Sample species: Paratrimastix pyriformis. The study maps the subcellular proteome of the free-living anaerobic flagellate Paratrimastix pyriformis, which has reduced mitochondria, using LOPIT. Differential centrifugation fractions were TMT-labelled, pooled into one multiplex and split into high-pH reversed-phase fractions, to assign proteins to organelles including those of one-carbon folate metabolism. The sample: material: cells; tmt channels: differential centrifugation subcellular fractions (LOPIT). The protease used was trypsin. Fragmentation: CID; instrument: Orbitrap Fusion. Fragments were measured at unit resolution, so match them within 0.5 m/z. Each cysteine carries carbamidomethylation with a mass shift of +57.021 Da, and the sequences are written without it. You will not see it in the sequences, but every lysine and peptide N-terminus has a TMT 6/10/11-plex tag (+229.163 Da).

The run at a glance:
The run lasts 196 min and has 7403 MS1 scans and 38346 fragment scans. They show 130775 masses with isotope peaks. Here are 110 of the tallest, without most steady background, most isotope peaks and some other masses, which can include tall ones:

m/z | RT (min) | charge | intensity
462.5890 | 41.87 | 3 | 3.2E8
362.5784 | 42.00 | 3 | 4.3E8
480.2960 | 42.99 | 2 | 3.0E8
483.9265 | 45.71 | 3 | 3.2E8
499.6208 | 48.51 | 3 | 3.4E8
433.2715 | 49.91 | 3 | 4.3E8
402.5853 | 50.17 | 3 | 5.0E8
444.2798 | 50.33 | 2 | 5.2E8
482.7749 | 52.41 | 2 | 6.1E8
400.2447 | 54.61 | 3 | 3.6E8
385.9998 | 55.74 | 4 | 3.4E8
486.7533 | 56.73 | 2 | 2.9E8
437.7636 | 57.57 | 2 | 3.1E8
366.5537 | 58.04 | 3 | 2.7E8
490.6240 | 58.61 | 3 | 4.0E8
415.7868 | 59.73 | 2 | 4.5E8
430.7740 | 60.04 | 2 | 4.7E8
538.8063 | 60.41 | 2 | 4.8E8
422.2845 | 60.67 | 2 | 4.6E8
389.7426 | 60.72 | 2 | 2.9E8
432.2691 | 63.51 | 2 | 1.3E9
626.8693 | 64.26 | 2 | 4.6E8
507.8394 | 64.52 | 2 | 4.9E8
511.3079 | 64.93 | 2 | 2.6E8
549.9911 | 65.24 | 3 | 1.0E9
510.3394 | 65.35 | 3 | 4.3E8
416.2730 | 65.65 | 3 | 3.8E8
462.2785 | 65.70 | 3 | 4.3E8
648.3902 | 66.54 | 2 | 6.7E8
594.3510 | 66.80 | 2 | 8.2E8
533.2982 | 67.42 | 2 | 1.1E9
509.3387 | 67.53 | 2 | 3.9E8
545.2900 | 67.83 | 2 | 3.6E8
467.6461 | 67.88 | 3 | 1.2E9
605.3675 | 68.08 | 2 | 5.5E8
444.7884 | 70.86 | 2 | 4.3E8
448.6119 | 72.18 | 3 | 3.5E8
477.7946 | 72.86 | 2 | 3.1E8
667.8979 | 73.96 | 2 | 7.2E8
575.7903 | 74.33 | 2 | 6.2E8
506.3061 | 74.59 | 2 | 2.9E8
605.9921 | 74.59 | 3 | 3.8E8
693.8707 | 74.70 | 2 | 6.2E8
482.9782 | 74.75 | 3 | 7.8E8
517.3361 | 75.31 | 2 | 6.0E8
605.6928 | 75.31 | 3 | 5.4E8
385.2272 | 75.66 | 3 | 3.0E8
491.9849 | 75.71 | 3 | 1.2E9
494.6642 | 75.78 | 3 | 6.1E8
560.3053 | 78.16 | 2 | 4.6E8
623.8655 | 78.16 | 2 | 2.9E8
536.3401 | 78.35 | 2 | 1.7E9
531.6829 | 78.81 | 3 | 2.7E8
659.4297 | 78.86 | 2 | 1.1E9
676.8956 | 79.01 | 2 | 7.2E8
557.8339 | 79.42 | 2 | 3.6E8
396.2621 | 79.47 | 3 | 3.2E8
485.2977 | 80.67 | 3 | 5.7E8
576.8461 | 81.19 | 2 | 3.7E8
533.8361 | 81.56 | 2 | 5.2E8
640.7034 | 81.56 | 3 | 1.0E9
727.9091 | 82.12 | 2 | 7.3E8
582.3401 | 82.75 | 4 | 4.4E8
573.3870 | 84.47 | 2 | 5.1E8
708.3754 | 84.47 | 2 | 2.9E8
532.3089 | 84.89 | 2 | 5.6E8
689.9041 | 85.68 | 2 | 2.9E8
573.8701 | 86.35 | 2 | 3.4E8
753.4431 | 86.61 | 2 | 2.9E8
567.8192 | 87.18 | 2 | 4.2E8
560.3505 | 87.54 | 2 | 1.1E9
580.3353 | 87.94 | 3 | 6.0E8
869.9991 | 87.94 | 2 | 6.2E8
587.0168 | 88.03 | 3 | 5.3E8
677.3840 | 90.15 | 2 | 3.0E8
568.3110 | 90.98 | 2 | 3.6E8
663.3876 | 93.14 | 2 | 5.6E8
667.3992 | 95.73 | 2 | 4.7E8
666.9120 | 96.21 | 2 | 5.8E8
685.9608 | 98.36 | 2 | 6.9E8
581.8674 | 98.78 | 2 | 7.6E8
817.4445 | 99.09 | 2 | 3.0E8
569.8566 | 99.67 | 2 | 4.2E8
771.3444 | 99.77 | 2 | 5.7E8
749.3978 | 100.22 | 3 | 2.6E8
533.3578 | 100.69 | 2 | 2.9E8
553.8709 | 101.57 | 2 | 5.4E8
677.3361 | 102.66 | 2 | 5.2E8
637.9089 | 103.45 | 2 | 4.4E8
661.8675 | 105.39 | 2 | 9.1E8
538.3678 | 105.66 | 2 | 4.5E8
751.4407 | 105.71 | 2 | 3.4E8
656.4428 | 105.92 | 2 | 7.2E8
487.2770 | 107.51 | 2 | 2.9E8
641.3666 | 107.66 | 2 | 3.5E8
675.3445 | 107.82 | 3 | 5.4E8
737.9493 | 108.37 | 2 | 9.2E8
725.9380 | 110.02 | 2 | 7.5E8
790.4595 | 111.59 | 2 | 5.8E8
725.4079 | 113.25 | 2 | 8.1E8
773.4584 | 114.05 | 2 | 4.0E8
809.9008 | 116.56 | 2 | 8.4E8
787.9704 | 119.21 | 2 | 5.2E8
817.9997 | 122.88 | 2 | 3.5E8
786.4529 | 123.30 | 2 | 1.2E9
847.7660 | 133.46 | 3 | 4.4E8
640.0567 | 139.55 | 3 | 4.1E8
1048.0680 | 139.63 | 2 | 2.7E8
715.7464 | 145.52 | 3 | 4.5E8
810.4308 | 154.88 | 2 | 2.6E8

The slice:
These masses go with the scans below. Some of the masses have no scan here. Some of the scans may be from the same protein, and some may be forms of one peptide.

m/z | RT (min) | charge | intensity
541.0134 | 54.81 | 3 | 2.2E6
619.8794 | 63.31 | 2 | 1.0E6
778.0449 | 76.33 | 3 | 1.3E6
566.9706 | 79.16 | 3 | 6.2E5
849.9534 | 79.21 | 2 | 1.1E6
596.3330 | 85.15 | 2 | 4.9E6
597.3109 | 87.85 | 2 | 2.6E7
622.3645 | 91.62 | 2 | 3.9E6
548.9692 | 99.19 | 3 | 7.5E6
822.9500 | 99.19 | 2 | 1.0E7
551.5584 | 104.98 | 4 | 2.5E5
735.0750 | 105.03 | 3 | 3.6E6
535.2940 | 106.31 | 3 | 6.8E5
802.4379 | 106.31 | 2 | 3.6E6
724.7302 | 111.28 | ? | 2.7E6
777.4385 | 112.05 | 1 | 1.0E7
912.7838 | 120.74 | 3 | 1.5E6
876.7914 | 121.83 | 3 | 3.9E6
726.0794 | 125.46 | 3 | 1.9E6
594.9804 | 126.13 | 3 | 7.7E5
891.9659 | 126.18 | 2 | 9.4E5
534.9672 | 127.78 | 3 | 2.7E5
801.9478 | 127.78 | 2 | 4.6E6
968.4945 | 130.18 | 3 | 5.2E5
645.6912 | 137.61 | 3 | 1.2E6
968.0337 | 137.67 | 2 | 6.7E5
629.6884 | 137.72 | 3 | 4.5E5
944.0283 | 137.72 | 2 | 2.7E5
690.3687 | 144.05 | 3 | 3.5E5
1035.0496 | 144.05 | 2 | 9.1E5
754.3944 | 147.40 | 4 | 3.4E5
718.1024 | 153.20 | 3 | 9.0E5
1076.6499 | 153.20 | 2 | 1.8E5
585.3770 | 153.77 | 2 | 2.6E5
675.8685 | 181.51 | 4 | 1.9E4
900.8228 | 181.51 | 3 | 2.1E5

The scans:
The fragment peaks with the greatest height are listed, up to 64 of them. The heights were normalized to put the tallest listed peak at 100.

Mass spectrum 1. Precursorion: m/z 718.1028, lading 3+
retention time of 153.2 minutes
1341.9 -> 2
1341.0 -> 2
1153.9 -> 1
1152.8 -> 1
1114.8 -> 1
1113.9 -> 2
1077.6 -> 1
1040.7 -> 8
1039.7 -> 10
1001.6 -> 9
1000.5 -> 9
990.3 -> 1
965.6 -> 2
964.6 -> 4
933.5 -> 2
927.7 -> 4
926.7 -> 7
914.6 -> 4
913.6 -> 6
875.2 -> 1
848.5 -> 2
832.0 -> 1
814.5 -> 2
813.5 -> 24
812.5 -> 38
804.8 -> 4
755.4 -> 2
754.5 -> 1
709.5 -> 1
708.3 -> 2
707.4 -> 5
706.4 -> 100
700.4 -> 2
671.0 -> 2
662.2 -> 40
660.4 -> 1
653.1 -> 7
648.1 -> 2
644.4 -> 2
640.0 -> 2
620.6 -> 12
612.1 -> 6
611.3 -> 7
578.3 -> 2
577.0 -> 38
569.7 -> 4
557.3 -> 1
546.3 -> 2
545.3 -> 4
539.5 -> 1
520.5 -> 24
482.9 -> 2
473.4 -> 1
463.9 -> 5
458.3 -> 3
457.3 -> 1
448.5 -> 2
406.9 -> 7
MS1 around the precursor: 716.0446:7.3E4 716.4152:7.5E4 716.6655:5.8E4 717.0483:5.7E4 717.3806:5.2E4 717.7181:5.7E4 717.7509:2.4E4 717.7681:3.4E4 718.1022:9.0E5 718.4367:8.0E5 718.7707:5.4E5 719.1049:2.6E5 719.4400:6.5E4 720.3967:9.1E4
Peptide matches:
1. LLIGQN[Deamidated]GLLSTPAVSAVIR - 85%
2. LLIGQ[Deamidated]NGLLSTPAVSAVIR - 5%
Same sequence; the site is what is uncertain.
Source protein: phosphoglucomutase (alpha-D-glucose-1,6-bisphosphate-dependent) (PAPYR_7324, A0ABQ8UIK5)
Identified fragments, taking the likeliest candidate:
406.9 y8^2+
448.5 y9-18^2+
458.3 y4
520.5 b8^2+
545.3 y5
546.3 y5 isotope
577.0 b9^2+
620.6 b10^2+
644.4 y6
662.2 b11-18^2+
671.0 b11^2+
812.5 y8
813.5 y8 isotope
913.6 y9
914.6 y9 isotope
926.7 b7
927.7 b7 isotope
1000.5 y10
1039.7 b8
1040.7 b8 isotope
1152.8 b9
1153.9 b9 isotope
1341.0 b11

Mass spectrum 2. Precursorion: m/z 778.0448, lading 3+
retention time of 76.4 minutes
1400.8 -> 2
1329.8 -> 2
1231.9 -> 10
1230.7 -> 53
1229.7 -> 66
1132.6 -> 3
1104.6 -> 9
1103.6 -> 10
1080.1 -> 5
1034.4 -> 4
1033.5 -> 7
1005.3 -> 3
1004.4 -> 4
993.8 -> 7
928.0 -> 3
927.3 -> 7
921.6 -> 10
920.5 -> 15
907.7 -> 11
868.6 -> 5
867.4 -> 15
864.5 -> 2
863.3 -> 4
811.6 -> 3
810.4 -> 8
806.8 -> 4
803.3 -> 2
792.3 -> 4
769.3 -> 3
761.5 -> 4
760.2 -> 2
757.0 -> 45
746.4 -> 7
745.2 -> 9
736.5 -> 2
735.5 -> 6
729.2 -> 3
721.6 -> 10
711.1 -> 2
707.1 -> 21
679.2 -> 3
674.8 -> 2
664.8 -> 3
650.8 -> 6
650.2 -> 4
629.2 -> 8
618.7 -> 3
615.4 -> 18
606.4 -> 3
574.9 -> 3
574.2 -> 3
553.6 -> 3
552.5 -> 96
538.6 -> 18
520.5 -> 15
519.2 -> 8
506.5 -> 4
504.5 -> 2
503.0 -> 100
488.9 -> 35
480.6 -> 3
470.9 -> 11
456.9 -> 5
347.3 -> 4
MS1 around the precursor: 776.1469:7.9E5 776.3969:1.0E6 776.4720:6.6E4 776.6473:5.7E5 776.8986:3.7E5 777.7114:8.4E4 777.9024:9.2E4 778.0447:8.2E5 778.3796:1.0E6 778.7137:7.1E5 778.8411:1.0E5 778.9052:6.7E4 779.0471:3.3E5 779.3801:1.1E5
Peptide matches:
1. M[Oxidation]YAAQGHVPVLGAASDGDGDR - 99%
Source protein: phosphoglucomutase (alpha-D-glucose-1,6-bisphosphate-dependent) (PAPYR_7324, A0ABQ8UIK5)
Identified fragments:
347.3 y3
503.0 b7^2+
519.2 y5
552.5 b8^2+
606.4 y13-18^2+
615.4 y13^2+
664.8 y14^2+
707.1 b11^2+
735.5 b12^2+
792.3 y8
810.4 b5
811.6 b5 isotope
863.3 y9
864.5 y9 isotope
867.4 b6
868.6 b6 isotope
907.7 b16^2+
920.5 y10
921.6 y10 isotope
993.8 b18^2+
1004.4 b7
1033.5 y11
1034.4 y11 isotope
1103.6 b8
1132.6 y12
1229.7 y13
1230.7 y13 isotope

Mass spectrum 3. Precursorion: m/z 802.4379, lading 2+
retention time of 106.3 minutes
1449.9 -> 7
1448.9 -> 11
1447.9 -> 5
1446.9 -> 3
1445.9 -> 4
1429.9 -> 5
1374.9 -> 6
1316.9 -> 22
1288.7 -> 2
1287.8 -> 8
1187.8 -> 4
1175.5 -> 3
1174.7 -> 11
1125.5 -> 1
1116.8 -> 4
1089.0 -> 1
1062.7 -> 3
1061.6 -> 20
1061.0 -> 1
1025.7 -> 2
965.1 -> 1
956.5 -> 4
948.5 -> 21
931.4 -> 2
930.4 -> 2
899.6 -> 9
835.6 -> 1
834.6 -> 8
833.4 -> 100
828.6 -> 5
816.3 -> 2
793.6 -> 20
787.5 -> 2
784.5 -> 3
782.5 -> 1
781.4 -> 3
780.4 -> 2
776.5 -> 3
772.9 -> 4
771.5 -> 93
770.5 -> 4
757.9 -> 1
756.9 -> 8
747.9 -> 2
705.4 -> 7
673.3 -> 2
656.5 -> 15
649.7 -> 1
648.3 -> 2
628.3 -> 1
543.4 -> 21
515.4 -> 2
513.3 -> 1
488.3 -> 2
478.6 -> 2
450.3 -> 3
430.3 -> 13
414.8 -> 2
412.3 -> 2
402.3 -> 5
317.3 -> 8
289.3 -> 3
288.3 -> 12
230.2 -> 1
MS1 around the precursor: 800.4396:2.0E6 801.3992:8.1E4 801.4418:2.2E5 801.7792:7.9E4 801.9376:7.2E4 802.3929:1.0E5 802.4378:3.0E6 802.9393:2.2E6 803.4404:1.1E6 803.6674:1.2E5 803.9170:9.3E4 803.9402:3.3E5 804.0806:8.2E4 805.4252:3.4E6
Peptide matches:
1. SLLLDGAGCAELR - 99%
Source protein: N-acetyl-D-glucosamine kinase (PAPYR_4135, A0ABQ8UMP5)
Identified fragments:
288.3 y2
317.3 b1
402.3 a2
430.3 b2
488.3 y4
515.4 a3
543.4 b3
648.3 y5
656.5 b4
705.4 y6
771.5 b5
776.5 y7
793.6 p-18^2+
828.6 b6
833.4 y8
834.6 y8 isotope
899.6 b7
948.5 y9
956.5 b8
1061.6 y10
1062.7 y10 isotope
1116.8 b9
1174.7 y11
1175.5 y11 isotope
1187.8 b10
1287.8 y12
1288.7 y12 isotope
1316.9 b11
1429.9 b12

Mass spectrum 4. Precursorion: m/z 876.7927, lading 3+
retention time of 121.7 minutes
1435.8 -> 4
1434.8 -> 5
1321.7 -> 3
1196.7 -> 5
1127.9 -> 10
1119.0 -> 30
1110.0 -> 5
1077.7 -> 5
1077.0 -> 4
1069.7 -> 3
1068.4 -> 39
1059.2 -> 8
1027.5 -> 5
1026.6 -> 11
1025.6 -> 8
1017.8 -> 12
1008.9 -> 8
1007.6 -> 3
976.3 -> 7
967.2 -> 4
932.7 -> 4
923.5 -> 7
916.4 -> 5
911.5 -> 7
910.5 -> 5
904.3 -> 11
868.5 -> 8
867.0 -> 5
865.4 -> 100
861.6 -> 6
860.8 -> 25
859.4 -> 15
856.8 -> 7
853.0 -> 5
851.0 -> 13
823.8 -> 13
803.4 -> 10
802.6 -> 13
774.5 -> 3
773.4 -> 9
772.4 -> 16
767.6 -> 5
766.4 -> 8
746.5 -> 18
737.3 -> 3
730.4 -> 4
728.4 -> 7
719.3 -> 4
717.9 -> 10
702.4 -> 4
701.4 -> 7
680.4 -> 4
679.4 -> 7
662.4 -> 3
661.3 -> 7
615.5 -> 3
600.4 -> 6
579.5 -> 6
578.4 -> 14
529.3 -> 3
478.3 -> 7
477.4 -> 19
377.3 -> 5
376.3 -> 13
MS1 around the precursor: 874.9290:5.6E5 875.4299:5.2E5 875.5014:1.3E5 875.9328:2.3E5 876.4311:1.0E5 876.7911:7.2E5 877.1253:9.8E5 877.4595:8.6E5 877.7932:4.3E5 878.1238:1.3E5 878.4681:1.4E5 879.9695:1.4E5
Peptide matches:
1. ADIATASGPCFLGIDSGSTTTK - 99%
Source protein: N-acetyl-D-glucosamine kinase (PAPYR_4135, A0ABQ8UMP5)
Identified fragments:
376.3 y1
377.3 y1 isotope
477.4 y2
478.3 y2 isotope
529.3 b3
578.4 y3
579.5 y3 isotope
600.4 b4
679.4 y4
680.4 y4 isotope
701.4 b5
702.4 b5 isotope
728.4 y12^2+
766.4 y5
767.6 y5 isotope
772.4 b6
773.4 b6 isotope
802.6 b14^2+
851.0 b15-18^2+
859.4 b7
910.5 y7
916.4 b8
1007.6 y8-18
1025.6 y8

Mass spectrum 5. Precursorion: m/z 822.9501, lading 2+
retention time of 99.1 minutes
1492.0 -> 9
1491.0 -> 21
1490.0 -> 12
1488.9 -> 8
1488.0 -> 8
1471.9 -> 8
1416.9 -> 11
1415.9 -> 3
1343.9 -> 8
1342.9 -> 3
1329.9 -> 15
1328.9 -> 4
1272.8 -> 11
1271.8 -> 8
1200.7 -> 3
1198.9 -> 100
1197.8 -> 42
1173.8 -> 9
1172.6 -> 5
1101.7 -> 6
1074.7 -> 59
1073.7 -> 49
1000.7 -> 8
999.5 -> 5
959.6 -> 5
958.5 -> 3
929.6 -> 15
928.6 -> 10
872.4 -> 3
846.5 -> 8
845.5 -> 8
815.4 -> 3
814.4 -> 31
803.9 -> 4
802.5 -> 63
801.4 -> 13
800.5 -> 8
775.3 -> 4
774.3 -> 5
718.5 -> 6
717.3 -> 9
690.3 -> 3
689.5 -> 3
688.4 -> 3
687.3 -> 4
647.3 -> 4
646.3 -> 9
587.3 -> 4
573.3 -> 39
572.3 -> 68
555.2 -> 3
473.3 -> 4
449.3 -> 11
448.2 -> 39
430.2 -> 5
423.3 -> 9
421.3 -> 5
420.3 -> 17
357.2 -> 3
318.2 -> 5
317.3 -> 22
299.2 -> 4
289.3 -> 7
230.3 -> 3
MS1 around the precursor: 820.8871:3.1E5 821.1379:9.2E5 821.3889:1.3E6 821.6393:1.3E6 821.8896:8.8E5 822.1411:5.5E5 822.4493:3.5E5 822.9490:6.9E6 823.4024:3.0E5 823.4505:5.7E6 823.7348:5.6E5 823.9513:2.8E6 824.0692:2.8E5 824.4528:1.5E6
Peptide matches:
1. SMPTAGALDVVAQR - 99%
Source protein: phosphoglucomutase (alpha-D-glucose-1,6-bisphosphate-dependent) (PAPYR_7324, A0ABQ8UIK5)
Identified fragments:
289.3 a1
317.3 b1
357.2 y3-17
420.3 a2
430.2 b2-18
448.2 b2
449.3 b2 isotope
473.3 y4
555.2 y5-17
572.3 y5
646.3 b4
647.3 b4 isotope
687.3 y6
717.3 b5
774.3 b6
800.5 y7
814.4 p-18^2+
845.5 b7
928.6 y9
958.5 b8
999.5 y10
1073.7 b9
1172.6 b10
1197.8 y12
1271.8 b11
1328.9 y13
1342.9 b12

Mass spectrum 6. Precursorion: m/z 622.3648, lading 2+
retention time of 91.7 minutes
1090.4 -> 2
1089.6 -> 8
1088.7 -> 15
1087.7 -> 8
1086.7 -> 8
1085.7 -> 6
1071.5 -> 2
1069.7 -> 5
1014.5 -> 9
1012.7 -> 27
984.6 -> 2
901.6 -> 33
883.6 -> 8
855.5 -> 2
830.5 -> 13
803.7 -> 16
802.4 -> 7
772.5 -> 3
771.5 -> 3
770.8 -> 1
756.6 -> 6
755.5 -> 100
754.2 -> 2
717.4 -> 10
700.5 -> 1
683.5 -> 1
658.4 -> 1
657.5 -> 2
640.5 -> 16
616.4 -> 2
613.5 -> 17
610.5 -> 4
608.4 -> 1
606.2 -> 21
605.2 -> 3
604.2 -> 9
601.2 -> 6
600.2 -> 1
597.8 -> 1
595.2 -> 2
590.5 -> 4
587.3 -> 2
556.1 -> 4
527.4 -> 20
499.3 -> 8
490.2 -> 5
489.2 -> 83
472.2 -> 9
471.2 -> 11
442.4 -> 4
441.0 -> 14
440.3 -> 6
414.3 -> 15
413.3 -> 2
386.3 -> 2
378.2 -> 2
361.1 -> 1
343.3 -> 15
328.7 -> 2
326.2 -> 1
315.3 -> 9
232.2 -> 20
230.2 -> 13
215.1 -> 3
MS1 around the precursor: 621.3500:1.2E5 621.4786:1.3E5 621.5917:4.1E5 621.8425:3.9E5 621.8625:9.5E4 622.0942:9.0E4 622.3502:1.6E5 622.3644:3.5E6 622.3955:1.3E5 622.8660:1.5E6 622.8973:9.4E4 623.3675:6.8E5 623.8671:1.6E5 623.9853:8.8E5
Peptide matches:
1. LALIDQEGR - 99%
Source protein: N-acetyl-D-glucosamine kinase (PAPYR_4135, A0ABQ8UMP5)
Identified fragments:
215.1 y2-17
232.2 y2
315.3 a1
343.3 b1
414.3 b2
471.2 y4-18
489.2 y4
490.2 y4 isotope
499.3 a3
527.4 b3
587.3 y5-17
604.2 y5
605.2 y5 isotope
613.5 p-18^2+
640.5 b4
717.4 y6
755.5 b5
756.6 b5 isotope
830.5 y7
883.6 b6
901.6 y8
1012.7 b7
1069.7 b8

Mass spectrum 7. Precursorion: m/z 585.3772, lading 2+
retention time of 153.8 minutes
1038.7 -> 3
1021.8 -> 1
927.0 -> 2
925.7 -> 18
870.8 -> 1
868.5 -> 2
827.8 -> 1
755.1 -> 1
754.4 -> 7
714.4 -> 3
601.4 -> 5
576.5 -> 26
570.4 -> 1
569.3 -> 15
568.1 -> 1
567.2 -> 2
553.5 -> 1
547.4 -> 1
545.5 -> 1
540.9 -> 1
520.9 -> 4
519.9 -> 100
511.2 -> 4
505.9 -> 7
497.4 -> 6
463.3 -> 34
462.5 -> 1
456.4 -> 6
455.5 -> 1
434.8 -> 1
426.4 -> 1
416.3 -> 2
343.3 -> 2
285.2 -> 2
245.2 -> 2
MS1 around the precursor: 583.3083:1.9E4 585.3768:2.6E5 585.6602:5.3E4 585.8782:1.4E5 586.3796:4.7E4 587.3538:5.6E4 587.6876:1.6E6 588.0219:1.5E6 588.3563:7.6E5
Peptide matches:
1. LLIGQNGLL - 99%
Source protein: phosphoglucomutase (alpha-D-glucose-1,6-bisphosphate-dependent) (PAPYR_7324, A0ABQ8UIK5)
Identified fragments:
285.2 y3-17
456.4 b2
569.3 b3
570.4 b3 isotope
576.5 p-18^2+
601.4 y6
714.4 y7
754.4 b5
925.7 b7
1038.7 b8

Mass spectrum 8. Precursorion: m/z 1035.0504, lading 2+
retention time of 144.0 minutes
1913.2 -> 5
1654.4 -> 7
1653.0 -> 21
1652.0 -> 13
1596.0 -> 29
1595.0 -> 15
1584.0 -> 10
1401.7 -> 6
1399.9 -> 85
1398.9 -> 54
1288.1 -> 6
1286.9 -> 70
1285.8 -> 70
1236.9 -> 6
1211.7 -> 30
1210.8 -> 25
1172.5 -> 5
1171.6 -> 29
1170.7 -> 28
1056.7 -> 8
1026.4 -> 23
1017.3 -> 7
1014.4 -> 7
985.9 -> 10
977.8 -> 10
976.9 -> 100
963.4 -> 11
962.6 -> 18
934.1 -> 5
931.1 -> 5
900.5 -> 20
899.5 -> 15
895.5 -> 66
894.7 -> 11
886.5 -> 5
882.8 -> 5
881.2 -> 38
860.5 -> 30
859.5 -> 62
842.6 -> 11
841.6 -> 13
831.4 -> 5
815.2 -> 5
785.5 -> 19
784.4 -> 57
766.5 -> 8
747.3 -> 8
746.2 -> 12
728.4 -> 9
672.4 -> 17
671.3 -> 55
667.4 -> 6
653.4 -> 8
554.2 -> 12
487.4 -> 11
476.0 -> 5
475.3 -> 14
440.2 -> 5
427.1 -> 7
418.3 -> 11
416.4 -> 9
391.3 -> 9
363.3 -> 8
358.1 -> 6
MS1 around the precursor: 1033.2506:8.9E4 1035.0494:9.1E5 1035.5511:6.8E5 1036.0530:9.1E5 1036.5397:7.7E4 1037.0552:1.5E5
Peptide matches:
1. WAGTTLPVDDLPVGHYV - 99%
Source protein: Insoluble matrix shell protein 1 (PAPYR_6279, A0ABQ8UFJ8)
Identified fragments:
416.4 b1
418.3 y3
475.3 y4
487.4 b2
671.3 y6
672.4 y6 isotope
728.4 b5-18
746.2 b5
766.5 y7-18
784.4 y7
785.5 y7 isotope
831.4 a6
841.6 b6-18
859.5 b6
860.5 b6 isotope
899.5 y8
976.9 b16^2+
1014.4 y9
1026.4 p-18^2+
1170.7 b9
1210.8 y11
1285.8 b10
1286.9 b10 isotope
1398.9 b11
1595.0 b13
1652.0 b14

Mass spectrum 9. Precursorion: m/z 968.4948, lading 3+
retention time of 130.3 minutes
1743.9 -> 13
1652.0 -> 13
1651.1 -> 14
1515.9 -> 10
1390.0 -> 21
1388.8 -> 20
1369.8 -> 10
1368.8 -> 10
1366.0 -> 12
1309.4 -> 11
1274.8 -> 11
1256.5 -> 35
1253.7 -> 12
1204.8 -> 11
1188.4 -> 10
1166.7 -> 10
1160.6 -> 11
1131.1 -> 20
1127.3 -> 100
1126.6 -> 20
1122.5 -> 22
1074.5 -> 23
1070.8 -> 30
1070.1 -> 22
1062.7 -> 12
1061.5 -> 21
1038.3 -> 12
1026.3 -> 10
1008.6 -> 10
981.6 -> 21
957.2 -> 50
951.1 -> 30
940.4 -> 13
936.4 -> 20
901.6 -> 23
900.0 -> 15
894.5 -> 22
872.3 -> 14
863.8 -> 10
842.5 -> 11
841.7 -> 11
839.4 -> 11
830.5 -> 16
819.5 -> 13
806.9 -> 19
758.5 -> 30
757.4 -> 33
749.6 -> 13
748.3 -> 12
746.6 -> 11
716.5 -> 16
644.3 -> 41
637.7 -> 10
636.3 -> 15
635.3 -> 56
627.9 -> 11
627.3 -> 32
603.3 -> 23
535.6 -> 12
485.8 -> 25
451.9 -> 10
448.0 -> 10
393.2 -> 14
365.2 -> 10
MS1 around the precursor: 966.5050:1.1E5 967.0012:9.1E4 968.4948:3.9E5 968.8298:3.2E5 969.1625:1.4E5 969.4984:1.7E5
Peptide matches:
1. YPLLNACVLDFDSGQSHLNQLNR - 99%
Source protein: N-acetyl-D-glucosamine kinase (PAPYR_4135, A0ABQ8UMP5)
Identified fragments:
365.2 a1
393.2 b1
448.0 y7^2+
603.3 b3
627.3 y11^2+
644.3 y5
716.5 b4
757.4 y6
806.9 y14-18^2+
830.5 b5
872.3 y15^2+
894.5 y7
901.6 b6
981.6 y8
1061.5 b7
1074.5 b17^2+
1160.6 b8
1166.7 y10
1253.7 y11
1256.5 y22^2+
1368.8 y12
1369.8 y12 isotope
1388.8 b10
1515.9 y13
1743.9 y15

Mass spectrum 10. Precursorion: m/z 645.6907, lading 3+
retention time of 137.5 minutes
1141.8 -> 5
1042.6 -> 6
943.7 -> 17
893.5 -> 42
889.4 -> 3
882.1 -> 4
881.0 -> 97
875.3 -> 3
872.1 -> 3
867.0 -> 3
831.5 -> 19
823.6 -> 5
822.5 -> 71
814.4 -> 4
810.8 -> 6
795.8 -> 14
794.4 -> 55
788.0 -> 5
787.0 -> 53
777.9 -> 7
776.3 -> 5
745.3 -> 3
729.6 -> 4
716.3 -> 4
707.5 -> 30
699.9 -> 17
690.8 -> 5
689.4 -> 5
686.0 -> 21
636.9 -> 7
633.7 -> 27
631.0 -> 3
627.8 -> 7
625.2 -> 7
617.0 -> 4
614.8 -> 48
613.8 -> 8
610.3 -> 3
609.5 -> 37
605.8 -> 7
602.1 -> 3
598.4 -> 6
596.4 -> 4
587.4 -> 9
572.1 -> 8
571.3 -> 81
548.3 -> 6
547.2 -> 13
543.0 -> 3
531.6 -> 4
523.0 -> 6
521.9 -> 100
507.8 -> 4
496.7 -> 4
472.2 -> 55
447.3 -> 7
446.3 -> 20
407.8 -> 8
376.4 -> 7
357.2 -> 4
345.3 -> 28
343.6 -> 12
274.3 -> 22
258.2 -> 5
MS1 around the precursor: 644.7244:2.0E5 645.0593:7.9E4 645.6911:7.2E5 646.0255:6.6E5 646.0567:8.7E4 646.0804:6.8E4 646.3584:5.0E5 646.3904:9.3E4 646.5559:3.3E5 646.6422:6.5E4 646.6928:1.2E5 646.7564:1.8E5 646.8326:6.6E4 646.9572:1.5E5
Peptide matches:
1. LPFVQEVVSCTTAVR - 99%
Source protein: N-acetyl-D-glucosamine kinase (PAPYR_4135, A0ABQ8UMP5)
Identified fragments:
274.3 y2
345.3 y3
446.3 y4
496.7 y9^2+
521.9 b7^2+
547.2 y5
548.3 y5 isotope
571.3 b8^2+
587.4 b3
614.8 b9^2+
686.0 b10-18^2+
689.4 y6-18
707.5 y6
787.0 b12-18^2+
794.4 y7
795.8 b12^2+
814.4 b5
822.5 b13-18^2+
831.5 b13^2+
881.0 b14^2+
893.5 y8
943.7 b6
1042.6 b7
1141.8 b8

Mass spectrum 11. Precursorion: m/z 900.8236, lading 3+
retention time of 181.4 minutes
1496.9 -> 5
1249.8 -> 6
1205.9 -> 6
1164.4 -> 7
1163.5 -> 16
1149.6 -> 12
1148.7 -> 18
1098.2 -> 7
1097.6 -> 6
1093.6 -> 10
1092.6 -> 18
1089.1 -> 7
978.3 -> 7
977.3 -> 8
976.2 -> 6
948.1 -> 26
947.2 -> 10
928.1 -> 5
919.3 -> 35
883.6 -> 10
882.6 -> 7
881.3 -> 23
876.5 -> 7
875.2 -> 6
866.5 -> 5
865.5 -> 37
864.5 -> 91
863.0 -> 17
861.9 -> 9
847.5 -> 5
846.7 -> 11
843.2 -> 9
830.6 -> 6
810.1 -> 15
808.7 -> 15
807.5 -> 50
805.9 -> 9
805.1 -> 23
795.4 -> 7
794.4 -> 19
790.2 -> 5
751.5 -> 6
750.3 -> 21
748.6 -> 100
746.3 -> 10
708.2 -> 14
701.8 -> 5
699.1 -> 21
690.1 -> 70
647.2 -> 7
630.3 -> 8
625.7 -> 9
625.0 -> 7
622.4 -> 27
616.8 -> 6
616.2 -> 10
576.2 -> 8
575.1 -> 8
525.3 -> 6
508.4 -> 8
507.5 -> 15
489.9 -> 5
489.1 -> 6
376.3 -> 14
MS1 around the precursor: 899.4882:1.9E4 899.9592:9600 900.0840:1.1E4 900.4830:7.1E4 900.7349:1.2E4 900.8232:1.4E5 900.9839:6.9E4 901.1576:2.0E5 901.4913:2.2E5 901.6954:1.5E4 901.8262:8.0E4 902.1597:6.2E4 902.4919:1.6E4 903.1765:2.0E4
Peptide matches:
1. AAQFFSPAVTFVLDIGGQDMK - 99%
Source protein: N-acetyl-D-glucosamine kinase (PAPYR_4135, A0ABQ8UMP5)
Identified fragments:
376.3 y1
507.5 y2
575.1 b9^2+
622.4 y3
625.7 b10^2+
630.3 b4-17
647.2 b4
690.1 b11-18^2+
699.1 b11^2+
748.6 b12^2+
750.3 y4
794.4 b5
795.4 b5 isotope
805.1 b13^2+
807.5 y5
808.7 y5 isotope
861.9 y14^2+
864.5 y6
865.5 y6 isotope
919.3 b15^2+
976.2 b17^2+
1092.6 y8
1093.6 y8 isotope
1097.6 b19^2+
1148.7 b9
1149.6 b9 isotope
1163.5 b20^2+
1249.8 b10

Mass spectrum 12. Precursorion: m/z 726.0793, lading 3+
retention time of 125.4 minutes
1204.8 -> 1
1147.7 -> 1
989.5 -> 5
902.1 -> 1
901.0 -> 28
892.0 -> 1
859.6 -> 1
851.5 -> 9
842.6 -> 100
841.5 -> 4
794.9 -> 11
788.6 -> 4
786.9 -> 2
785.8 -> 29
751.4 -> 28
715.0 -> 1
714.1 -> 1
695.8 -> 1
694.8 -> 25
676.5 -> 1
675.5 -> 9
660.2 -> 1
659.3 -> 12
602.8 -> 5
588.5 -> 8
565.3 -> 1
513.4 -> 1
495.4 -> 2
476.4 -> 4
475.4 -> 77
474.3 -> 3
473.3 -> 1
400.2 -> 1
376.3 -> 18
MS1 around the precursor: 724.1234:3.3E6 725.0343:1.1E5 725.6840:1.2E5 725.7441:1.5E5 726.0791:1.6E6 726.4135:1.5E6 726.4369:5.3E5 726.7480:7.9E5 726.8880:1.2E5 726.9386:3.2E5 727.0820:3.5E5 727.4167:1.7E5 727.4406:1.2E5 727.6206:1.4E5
Peptide matches:
1. DGASTDNVSAGLALSIVK - 99%
Source protein: N-acetyl-D-glucosamine kinase (PAPYR_4135, A0ABQ8UMP5)
Identified fragments:
376.3 y1
473.3 b3
475.4 y2
476.4 y2 isotope
588.5 y3
602.8 b11^2+
659.3 b12^2+
675.5 y4
676.5 y4 isotope
694.8 b13^2+
751.4 b14^2+
785.8 b15-18^2+
788.6 y5
794.9 b15^2+
841.5 y6-18
842.6 b16-18^2+ or y6-17
851.5 b16^2+
901.0 b17^2+
989.5 b8

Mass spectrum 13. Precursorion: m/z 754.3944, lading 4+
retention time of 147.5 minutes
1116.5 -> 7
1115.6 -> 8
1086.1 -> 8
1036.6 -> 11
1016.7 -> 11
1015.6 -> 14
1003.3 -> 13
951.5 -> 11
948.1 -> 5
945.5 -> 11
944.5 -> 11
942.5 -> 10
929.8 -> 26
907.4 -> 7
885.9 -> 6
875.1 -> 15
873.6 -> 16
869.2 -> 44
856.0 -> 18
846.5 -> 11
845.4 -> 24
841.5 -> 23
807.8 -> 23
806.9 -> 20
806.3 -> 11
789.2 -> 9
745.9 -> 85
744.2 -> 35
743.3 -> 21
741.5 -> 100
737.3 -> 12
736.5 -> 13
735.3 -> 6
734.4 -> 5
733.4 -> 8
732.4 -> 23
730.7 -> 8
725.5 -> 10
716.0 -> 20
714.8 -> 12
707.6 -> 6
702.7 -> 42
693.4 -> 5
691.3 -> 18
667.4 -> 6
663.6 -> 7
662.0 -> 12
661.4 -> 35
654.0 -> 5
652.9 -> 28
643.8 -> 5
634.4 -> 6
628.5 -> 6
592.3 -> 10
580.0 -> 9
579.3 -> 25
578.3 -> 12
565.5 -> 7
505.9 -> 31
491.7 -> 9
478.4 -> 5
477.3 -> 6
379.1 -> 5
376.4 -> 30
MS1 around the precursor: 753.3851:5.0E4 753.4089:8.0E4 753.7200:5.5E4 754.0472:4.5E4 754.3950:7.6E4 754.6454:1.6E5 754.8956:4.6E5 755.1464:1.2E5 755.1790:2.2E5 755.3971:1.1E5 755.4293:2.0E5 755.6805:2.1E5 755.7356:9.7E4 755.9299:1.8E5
Peptide matches:
1. NMILGDHFFVTPPDSVAVIAHYWR - 99%
Source protein: phosphoglucomutase (alpha-D-glucose-1,6-bisphosphate-dependent) (PAPYR_7324, A0ABQ8UIK5)
Identified fragments:
505.9 b7^2+
579.3 b8^2+
652.9 b9^2+
661.4 y4
702.7 b10^2+
707.6 y12^2+
732.4 y5
733.4 y5 isotope
741.5 b5-17
845.4 y6
846.5 y6 isotope
856.0 y15^2+
873.6 b6
907.4 b14^2+
929.8 y16^2+
944.5 y7
1003.3 y17^2+
1015.6 y8
1016.7 y8 isotope

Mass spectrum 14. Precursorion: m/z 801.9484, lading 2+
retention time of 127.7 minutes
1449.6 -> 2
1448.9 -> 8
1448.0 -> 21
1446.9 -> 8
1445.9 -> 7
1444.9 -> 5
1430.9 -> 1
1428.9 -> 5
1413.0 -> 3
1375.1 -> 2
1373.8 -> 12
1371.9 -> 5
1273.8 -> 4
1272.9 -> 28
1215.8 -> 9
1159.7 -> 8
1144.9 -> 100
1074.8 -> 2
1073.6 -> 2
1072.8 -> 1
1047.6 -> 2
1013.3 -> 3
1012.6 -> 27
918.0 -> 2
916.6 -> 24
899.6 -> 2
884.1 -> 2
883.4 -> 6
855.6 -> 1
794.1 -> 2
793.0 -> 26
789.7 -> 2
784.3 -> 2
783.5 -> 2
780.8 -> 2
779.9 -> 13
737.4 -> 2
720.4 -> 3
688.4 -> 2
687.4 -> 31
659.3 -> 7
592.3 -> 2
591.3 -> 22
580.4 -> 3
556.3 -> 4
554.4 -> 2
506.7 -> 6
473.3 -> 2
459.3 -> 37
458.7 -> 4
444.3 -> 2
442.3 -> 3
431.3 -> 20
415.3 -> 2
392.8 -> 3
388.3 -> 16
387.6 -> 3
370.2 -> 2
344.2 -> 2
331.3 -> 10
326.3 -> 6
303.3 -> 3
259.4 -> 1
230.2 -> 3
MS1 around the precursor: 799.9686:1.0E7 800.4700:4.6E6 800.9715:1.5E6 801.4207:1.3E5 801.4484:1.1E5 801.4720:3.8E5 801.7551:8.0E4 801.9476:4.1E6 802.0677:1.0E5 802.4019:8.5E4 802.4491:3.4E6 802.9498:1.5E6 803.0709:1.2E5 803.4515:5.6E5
Peptide matches:
1. TGAPMPVEFLVGR - 99%
Source protein: N-acetyl-D-glucosamine kinase (PAPYR_4135, A0ABQ8UMP5)
Identified fragments:
303.3 a1
331.3 y3 or b1
370.2 b2-18
388.3 b2
431.3 a3
459.3 b3
556.3 b4
591.3 y5
592.3 y5 isotope
687.4 b5
688.4 b5 isotope
720.4 y6
784.3 b6
793.0 p-18^2+
883.4 b7
916.6 y8
1012.6 b8
1047.6 y9
1144.9 y10
1159.7 b9
1215.8 y11
1272.9 y12 or b10
1371.9 b11
1428.9 b12

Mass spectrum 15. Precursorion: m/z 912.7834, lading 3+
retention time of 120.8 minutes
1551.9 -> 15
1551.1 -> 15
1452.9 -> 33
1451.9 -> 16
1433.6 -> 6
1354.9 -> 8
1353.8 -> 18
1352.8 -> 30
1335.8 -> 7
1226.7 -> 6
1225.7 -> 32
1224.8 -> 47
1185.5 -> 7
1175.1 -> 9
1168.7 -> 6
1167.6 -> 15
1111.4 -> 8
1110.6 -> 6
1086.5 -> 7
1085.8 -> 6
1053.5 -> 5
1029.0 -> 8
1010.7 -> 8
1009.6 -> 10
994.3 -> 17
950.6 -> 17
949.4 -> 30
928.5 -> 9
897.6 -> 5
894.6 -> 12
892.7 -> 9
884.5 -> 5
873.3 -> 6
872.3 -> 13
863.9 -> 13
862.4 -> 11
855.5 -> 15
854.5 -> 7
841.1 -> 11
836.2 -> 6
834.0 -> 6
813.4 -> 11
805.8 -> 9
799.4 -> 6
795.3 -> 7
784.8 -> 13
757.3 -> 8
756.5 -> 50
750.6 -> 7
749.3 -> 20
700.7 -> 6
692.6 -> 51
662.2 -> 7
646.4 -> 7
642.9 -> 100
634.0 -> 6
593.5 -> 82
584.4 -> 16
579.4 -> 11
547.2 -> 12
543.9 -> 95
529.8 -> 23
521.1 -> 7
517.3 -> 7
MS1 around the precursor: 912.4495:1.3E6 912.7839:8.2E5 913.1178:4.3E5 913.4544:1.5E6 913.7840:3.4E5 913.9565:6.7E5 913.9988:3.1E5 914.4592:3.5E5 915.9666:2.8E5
Peptide matches:
1. SAEEMGDHVVVQGGTFLSDCVLR selected as M+1 - 99%
Source protein: N-acetyl-D-glucosamine kinase (PAPYR_4135, A0ABQ8UMP5)
Identified fragments:
517.3 b3
543.9 b8^2+
547.2 y4
584.4 y10^2+ or b9-18^2+
593.5 b9^2+
642.9 b10^2+
646.4 b4
692.6 b11^2+
749.3 y6
756.5 b12^2+
784.8 b13^2+
813.4 b14^2+
862.4 y7
863.9 b15^2+
928.5 b16-18^2+
949.4 b7
950.6 b7 isotope
994.3 b17^2+
1009.6 y8
1086.5 b8
1167.6 y10 or b9-18
1175.1 y21^2+ or b20^2+
1185.5 b9
1224.8 y11 or b21^2+
1335.8 y12-17
1352.8 y12
1353.8 y12 isotope
1451.9 y13
1551.1 y14
1551.9 y14 isotope

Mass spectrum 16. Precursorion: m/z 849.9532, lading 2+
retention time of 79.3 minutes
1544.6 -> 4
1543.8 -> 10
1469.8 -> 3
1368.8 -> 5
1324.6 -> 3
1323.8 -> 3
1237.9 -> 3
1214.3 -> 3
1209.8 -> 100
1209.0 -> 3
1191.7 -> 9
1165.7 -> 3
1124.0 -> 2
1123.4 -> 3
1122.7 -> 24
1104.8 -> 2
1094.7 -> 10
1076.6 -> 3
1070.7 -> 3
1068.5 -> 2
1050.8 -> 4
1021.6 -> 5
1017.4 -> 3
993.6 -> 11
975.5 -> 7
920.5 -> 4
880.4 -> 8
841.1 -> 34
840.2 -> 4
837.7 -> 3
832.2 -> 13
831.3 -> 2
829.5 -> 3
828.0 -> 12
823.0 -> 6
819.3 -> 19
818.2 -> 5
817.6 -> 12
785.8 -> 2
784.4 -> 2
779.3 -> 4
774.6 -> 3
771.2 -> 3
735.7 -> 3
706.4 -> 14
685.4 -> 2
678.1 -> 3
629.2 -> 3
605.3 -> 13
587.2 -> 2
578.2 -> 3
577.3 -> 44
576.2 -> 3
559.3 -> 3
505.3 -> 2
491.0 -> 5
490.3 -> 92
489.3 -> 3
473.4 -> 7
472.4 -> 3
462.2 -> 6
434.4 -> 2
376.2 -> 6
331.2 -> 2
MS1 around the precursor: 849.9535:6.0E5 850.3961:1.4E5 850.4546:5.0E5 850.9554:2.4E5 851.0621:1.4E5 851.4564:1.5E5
Peptide matches:
1. TMDTTTLTN[Deamidated]NK - 98%
Source protein: Proteasome subunit alpha type (PAPYR_10613, A0ABQ8UAK2)
Identified fragments:
331.2 b1
376.2 y1
434.4 a2
462.2 b2
472.4 y2-18
473.4 y2-17
490.3 y2
559.3 b3-18
577.3 b3
578.2 b3 isotope
587.2 y3-18
605.3 y3
706.4 y4
779.3 b5
841.1 p-18^2+
880.4 b6
920.5 y6
975.5 b7-18
993.6 b7
1021.6 y7
1076.6 b8-18
1094.7 b8
1122.7 y8
1191.7 b9-18

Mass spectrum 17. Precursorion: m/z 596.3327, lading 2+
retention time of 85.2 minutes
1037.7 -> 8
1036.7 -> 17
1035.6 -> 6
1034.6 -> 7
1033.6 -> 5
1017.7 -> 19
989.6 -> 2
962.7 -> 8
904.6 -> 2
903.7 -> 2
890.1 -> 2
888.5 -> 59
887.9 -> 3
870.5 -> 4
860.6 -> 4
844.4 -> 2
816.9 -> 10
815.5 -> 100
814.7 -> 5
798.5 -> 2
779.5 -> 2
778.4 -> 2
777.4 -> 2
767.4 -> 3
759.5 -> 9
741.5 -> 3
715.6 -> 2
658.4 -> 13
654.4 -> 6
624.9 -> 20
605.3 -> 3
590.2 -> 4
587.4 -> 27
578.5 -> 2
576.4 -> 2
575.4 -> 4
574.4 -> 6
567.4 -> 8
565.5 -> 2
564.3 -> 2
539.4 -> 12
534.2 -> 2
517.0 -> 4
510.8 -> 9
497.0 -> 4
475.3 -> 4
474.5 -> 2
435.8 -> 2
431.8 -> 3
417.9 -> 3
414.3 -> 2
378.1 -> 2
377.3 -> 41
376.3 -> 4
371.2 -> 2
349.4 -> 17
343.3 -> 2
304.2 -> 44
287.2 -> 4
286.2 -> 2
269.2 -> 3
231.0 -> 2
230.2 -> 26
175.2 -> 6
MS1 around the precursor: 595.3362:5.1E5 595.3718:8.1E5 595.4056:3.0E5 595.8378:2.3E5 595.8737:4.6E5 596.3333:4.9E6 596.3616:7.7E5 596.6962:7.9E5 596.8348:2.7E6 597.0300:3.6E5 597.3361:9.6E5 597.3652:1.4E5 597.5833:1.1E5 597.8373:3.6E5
Peptide matches:
1. FPLATEER - 99%
Source protein: N-acetyl-D-glucosamine kinase (PAPYR_4135, A0ABQ8UMP5)
Identified fragments:
175.2 y1
287.2 y2-17
304.2 y2
349.4 a1
377.3 b1
378.1 b1 isotope
534.2 y4
587.4 b3
605.3 y5
658.4 b4
741.5 b5-18
759.5 b5
815.5 y7
860.6 a6
870.5 b6-18
888.5 b6
1017.7 b7

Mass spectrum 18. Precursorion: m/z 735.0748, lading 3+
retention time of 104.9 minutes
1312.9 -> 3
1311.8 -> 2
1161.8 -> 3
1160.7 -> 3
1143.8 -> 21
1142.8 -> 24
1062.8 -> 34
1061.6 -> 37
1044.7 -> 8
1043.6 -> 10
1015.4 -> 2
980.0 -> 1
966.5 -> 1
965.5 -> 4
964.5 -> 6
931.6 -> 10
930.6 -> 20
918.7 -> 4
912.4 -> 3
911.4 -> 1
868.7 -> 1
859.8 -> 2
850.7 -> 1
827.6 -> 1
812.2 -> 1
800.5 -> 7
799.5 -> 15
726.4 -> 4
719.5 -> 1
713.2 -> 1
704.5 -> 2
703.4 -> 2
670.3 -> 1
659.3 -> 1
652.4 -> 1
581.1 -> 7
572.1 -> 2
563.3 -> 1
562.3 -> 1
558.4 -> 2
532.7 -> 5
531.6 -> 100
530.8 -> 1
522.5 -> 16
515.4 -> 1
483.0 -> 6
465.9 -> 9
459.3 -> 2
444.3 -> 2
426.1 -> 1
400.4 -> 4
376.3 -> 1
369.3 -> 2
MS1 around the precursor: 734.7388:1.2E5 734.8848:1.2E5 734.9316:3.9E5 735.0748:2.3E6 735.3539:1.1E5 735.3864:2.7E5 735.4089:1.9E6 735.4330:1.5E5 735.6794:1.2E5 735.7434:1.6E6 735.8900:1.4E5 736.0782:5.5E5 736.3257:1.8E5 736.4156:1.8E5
Peptide matches:
1. LTPEEMIVPPQSHGLVAR - 99%
Source protein: N-acetyl-D-glucosamine kinase (PAPYR_4135, A0ABQ8UMP5)
Identified fragments:
400.4 b5^2+
465.9 b6^2+
483.0 y9^2+
522.5 y10-18^2+ or b7^2+
531.6 y10^2+
581.1 y11^2+
799.5 b5
800.5 b5 isotope
930.6 b6
931.6 b6 isotope
964.5 y9
965.5 y9 isotope
1043.6 b7
1061.6 y10
1142.8 b8
1143.8 b8 isotope
1160.7 y11

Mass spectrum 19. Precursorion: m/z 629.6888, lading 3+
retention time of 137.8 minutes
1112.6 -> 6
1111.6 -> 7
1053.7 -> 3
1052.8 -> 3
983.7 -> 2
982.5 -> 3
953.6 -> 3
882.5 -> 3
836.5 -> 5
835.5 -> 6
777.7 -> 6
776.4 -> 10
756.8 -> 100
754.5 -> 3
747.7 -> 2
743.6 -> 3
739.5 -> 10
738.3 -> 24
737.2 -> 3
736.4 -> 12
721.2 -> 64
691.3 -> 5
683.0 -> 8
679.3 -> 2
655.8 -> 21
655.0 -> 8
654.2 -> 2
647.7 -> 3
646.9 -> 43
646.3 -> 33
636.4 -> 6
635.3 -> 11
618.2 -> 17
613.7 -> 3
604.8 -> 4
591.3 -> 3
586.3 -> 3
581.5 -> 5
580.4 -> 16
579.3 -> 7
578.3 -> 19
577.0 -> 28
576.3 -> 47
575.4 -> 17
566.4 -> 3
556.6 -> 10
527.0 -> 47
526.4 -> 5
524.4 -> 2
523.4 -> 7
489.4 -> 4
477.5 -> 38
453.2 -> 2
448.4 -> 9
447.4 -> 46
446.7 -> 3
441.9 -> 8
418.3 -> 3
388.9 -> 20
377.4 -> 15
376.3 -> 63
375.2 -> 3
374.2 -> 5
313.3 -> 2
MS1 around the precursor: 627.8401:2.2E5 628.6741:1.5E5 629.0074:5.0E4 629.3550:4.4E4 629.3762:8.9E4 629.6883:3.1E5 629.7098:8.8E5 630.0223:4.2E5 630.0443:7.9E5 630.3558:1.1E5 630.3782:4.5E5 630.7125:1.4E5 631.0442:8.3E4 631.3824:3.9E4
Peptide matches:
1. TLFFPM[Oxidation]EPVGFK - 99%
Source protein: N-acetyl-D-glucosamine kinase (PAPYR_4135, A0ABQ8UMP5)
Identified fragments:
376.3 y1
377.4 y1 isotope
388.9 y5^2+
453.2 y6^2+
523.4 y2
524.4 y2 isotope
527.0 y7^2+
556.6 b7^2+
575.4 y8^2+
580.4 y3
581.5 y3 isotope
591.3 b3
604.8 b8^2+
679.3 y4
683.0 b10^2+
738.3 b4
739.5 b4 isotope
756.8 b11^2+
776.4 y5
835.5 b5
982.5 b6
1111.6 b7
1112.6 b7 isotope

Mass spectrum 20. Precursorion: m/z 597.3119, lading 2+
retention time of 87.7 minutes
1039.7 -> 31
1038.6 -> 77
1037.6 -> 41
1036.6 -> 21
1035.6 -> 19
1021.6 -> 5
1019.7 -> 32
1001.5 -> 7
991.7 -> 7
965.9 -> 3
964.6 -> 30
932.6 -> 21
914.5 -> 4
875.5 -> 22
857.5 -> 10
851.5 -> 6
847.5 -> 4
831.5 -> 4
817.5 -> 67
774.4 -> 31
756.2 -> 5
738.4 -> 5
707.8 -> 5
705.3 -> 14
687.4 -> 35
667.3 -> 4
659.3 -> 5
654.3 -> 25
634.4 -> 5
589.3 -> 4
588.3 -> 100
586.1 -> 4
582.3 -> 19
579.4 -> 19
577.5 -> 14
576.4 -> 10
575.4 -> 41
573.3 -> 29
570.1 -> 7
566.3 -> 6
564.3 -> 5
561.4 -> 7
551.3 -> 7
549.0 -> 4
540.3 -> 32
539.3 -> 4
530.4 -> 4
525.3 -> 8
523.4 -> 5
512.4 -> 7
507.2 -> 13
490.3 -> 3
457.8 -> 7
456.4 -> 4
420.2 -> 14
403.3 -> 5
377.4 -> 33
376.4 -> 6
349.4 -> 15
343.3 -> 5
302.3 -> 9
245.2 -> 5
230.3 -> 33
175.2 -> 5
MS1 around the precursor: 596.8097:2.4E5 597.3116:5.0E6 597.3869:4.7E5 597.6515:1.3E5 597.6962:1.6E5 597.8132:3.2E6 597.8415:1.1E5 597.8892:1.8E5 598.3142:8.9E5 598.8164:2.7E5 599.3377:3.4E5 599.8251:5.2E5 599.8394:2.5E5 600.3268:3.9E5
Peptide matches:
1. FYFSTGSR - 99%
Source protein: phosphoglucomutase (alpha-D-glucose-1,6-bisphosphate-dependent) (PAPYR_7324, A0ABQ8UIK5)
Identified fragments:
175.2 y1
302.3 y3-17
349.4 a1
377.4 b1
403.3 y4-17
420.2 y4
490.3 y5-17
507.2 y5
512.4 a2
540.3 b2
588.3 p-18^2+
654.3 y6
659.3 a3
687.4 b3
774.4 b4
817.5 y7
847.5 a5
857.5 b5-18
875.5 b5
914.5 b6-18
932.6 b6
1001.5 b7-18
1019.7 b7

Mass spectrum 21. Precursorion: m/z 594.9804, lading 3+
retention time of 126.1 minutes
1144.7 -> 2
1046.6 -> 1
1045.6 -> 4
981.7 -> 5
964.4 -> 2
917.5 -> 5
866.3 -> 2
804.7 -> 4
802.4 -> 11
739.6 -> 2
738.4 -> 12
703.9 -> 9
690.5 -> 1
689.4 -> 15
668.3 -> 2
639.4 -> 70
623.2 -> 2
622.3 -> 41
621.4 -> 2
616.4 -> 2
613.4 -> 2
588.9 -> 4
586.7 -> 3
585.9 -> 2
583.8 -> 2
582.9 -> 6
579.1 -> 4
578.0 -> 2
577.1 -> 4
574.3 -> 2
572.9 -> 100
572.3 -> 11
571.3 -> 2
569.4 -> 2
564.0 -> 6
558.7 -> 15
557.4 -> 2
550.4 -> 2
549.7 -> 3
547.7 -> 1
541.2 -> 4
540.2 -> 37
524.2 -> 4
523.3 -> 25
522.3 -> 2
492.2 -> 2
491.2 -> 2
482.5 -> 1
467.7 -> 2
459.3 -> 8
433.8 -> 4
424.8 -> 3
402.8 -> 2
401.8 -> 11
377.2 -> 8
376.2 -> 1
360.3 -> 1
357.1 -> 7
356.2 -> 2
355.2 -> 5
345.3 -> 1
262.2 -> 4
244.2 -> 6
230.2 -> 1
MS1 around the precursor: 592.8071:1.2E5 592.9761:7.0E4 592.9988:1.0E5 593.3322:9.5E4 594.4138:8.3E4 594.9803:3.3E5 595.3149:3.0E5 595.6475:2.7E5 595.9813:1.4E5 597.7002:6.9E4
Peptide matches:
1. VTQMLDQVVYDSR - 99%
Source protein: N-acetyl-D-glucosamine kinase (PAPYR_4135, A0ABQ8UMP5)
Identified fragments:
244.2 y2-18
262.2 y2
377.2 y3
401.8 b5^2+
424.8 y7-18^2+
433.8 y7^2+
459.3 b6^2+
491.2 y8^2+
522.3 y4-18
523.3 b7^2+
540.2 y4
564.0 b8-18^2+
572.9 b8^2+
621.4 y5-18
622.3 b9^2+
639.4 y5
689.4 b4
690.5 b4 isotope
703.9 b10^2+
738.4 y6
802.4 b5
866.3 y7
917.5 b6
1045.6 b7
1046.6 b7 isotope

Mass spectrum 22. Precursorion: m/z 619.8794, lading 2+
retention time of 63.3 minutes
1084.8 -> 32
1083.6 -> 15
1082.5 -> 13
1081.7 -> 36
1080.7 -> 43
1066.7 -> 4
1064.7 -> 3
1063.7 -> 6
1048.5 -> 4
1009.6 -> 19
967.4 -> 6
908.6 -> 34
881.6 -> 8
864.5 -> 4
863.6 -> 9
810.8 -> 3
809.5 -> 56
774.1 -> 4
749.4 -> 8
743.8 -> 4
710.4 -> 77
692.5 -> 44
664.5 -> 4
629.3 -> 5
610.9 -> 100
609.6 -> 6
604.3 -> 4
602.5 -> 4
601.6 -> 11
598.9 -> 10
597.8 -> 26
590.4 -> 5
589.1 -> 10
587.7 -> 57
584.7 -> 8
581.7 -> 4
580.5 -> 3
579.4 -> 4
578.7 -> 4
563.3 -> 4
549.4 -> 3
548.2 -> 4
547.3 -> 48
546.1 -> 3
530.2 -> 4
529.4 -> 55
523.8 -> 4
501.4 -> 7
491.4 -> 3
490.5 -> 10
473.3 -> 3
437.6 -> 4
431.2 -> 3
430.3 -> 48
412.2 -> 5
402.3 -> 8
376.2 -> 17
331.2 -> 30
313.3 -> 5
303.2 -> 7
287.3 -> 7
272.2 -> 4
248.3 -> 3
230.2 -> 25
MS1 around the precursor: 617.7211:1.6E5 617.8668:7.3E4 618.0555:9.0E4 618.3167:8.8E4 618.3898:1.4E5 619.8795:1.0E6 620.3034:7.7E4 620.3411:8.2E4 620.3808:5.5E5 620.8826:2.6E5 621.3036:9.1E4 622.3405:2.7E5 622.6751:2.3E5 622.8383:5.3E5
Peptide matches:
1. TVVYGNK - 99%
Source protein: Insoluble matrix shell protein 1 (PAPYR_6279, A0ABQ8UFJ8)
Identified fragments:
303.2 a1
331.2 b1
376.2 y1
402.3 a2
412.2 b2-18
430.3 b2
431.2 b2 isotope
473.3 y2-17
490.5 y2
491.4 y2 isotope
501.4 a3
529.4 b3
530.2 b3 isotope
547.3 y3
548.2 y3 isotope
610.9 p-18^2+
692.5 b4
710.4 y4
749.4 b5
809.5 y5
863.6 b6
864.5 b6 isotope
908.6 y6

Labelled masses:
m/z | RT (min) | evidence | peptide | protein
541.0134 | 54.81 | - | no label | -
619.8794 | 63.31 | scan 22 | TVVYGNK | Insoluble matrix shell protein 1 (A0ABQ8UFJ8)
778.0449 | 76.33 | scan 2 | M[Oxidation]YAAQGHVPVLGAASDGDGDR | phosphoglucomutase (alpha-D-glucose-1,6-bisphosphate-dependent) (A0ABQ8UIK5)
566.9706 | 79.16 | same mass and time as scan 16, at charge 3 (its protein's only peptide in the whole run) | TMDTTTLTN[Deamidated]NK | Proteasome subunit alpha type (A0ABQ8UAK2) (rests on one peptide)
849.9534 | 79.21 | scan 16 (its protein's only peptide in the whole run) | TMDTTTLTN[Deamidated]NK | Proteasome subunit alpha type (A0ABQ8UAK2) (rests on one peptide)
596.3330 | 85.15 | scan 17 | FPLATEER | N-acetyl-D-glucosamine kinase (A0ABQ8UMP5)
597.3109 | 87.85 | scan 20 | FYFSTGSR | phosphoglucomutase (alpha-D-glucose-1,6-bisphosphate-dependent) (A0ABQ8UIK5)
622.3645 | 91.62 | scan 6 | LALIDQEGR | N-acetyl-D-glucosamine kinase (A0ABQ8UMP5)
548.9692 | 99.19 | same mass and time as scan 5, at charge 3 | SMPTAGALDVVAQR | phosphoglucomutase (alpha-D-glucose-1,6-bisphosphate-dependent) (A0ABQ8UIK5)
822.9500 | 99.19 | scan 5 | SMPTAGALDVVAQR | phosphoglucomutase (alpha-D-glucose-1,6-bisphosphate-dependent) (A0ABQ8UIK5)
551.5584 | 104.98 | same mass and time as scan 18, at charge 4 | LTPEEMIVPPQSHGLVAR | N-acetyl-D-glucosamine kinase (A0ABQ8UMP5)
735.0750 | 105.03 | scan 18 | LTPEEMIVPPQSHGLVAR | N-acetyl-D-glucosamine kinase (A0ABQ8UMP5)
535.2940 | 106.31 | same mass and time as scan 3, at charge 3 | SLLLDGAGCAELR | N-acetyl-D-glucosamine kinase (A0ABQ8UMP5)
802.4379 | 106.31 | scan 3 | SLLLDGAGCAELR | N-acetyl-D-glucosamine kinase (A0ABQ8UMP5)
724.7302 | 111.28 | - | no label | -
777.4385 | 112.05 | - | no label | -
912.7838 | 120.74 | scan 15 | SAEEMGDHVVVQGGTFLSDCVLR selected as M+1 | N-acetyl-D-glucosamine kinase (A0ABQ8UMP5)
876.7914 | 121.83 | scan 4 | ADIATASGPCFLGIDSGSTTTK | N-acetyl-D-glucosamine kinase (A0ABQ8UMP5)
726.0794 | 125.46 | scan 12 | DGASTDNVSAGLALSIVK | N-acetyl-D-glucosamine kinase (A0ABQ8UMP5)
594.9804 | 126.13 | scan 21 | VTQMLDQVVYDSR | N-acetyl-D-glucosamine kinase (A0ABQ8UMP5)
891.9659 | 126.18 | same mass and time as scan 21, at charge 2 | VTQMLDQVVYDSR | N-acetyl-D-glucosamine kinase (A0ABQ8UMP5)
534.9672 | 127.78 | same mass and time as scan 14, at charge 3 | TGAPMPVEFLVGR | N-acetyl-D-glucosamine kinase (A0ABQ8UMP5)
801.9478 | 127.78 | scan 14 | TGAPMPVEFLVGR | N-acetyl-D-glucosamine kinase (A0ABQ8UMP5)
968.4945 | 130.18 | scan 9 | YPLLNACVLDFDSGQSHLNQLNR | N-acetyl-D-glucosamine kinase (A0ABQ8UMP5)
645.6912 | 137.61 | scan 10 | LPFVQEVVSCTTAVR | N-acetyl-D-glucosamine kinase (A0ABQ8UMP5)
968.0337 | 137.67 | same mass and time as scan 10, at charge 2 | LPFVQEVVSCTTAVR | N-acetyl-D-glucosamine kinase (A0ABQ8UMP5)
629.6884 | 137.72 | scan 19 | TLFFPM[Oxidation]EPVGFK | N-acetyl-D-glucosamine kinase (A0ABQ8UMP5)
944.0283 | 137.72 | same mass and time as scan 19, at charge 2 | TLFFPM[Oxidation]EPVGFK | N-acetyl-D-glucosamine kinase (A0ABQ8UMP5)
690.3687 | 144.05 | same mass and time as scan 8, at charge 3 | WAGTTLPVDDLPVGHYV | Insoluble matrix shell protein 1 (A0ABQ8UFJ8)
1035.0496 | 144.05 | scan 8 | WAGTTLPVDDLPVGHYV | Insoluble matrix shell protein 1 (A0ABQ8UFJ8)
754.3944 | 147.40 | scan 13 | NMILGDHFFVTPPDSVAVIAHYWR | phosphoglucomutase (alpha-D-glucose-1,6-bisphosphate-dependent) (A0ABQ8UIK5)
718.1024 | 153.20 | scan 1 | LLIGQN[Deamidated]GLLSTPAVSAVIR (site uncertain) | phosphoglucomutase (alpha-D-glucose-1,6-bisphosphate-dependent) (A0ABQ8UIK5)
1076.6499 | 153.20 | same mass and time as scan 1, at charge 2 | LLIGQN[Deamidated]GLLSTPAVSAVIR (site uncertain) | phosphoglucomutase (alpha-D-glucose-1,6-bisphosphate-dependent) (A0ABQ8UIK5)
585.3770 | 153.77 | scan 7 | LLIGQNGLL | phosphoglucomutase (alpha-D-glucose-1,6-bisphosphate-dependent) (A0ABQ8UIK5)
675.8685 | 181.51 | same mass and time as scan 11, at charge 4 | AAQFFSPAVTFVLDIGGQDMK | N-acetyl-D-glucosamine kinase (A0ABQ8UMP5)
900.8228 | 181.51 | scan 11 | AAQFFSPAVTFVLDIGGQDMK | N-acetyl-D-glucosamine kinase (A0ABQ8UMP5)

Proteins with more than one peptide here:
- Scans 1, 2, 5, 7, 13 and 20: 6 peptides of phosphoglucomutase (alpha-D-glucose-1,6-bisphosphate-dependent) (PAPYR_7324, A0ABQ8UIK5). These scans cover residues 84-102, 268-312, 329-342 and 493-500 of its 563 residues.
- Scans 3, 4, 6, 9, 10, 11, 12, 14, 15, 17, 18, 19 and 21: 13 peptides of N-acetyl-D-glucosamine kinase (PAPYR_4135, A0ABQ8UMP5). These scans cover residues 112-126, 271-288, 296-308, 350-380, 446-466, 538-555, 566-588, 629-641, 832-843, 991-1003, 1365-1372 and 1534-1556 of its 1728 residues.
- Scans 8 and 22: 2 peptides of Insoluble matrix shell protein 1 (PAPYR_6279, A0ABQ8UFJ8). These scans cover residues 564-570 and 697-713 of its 783 residues.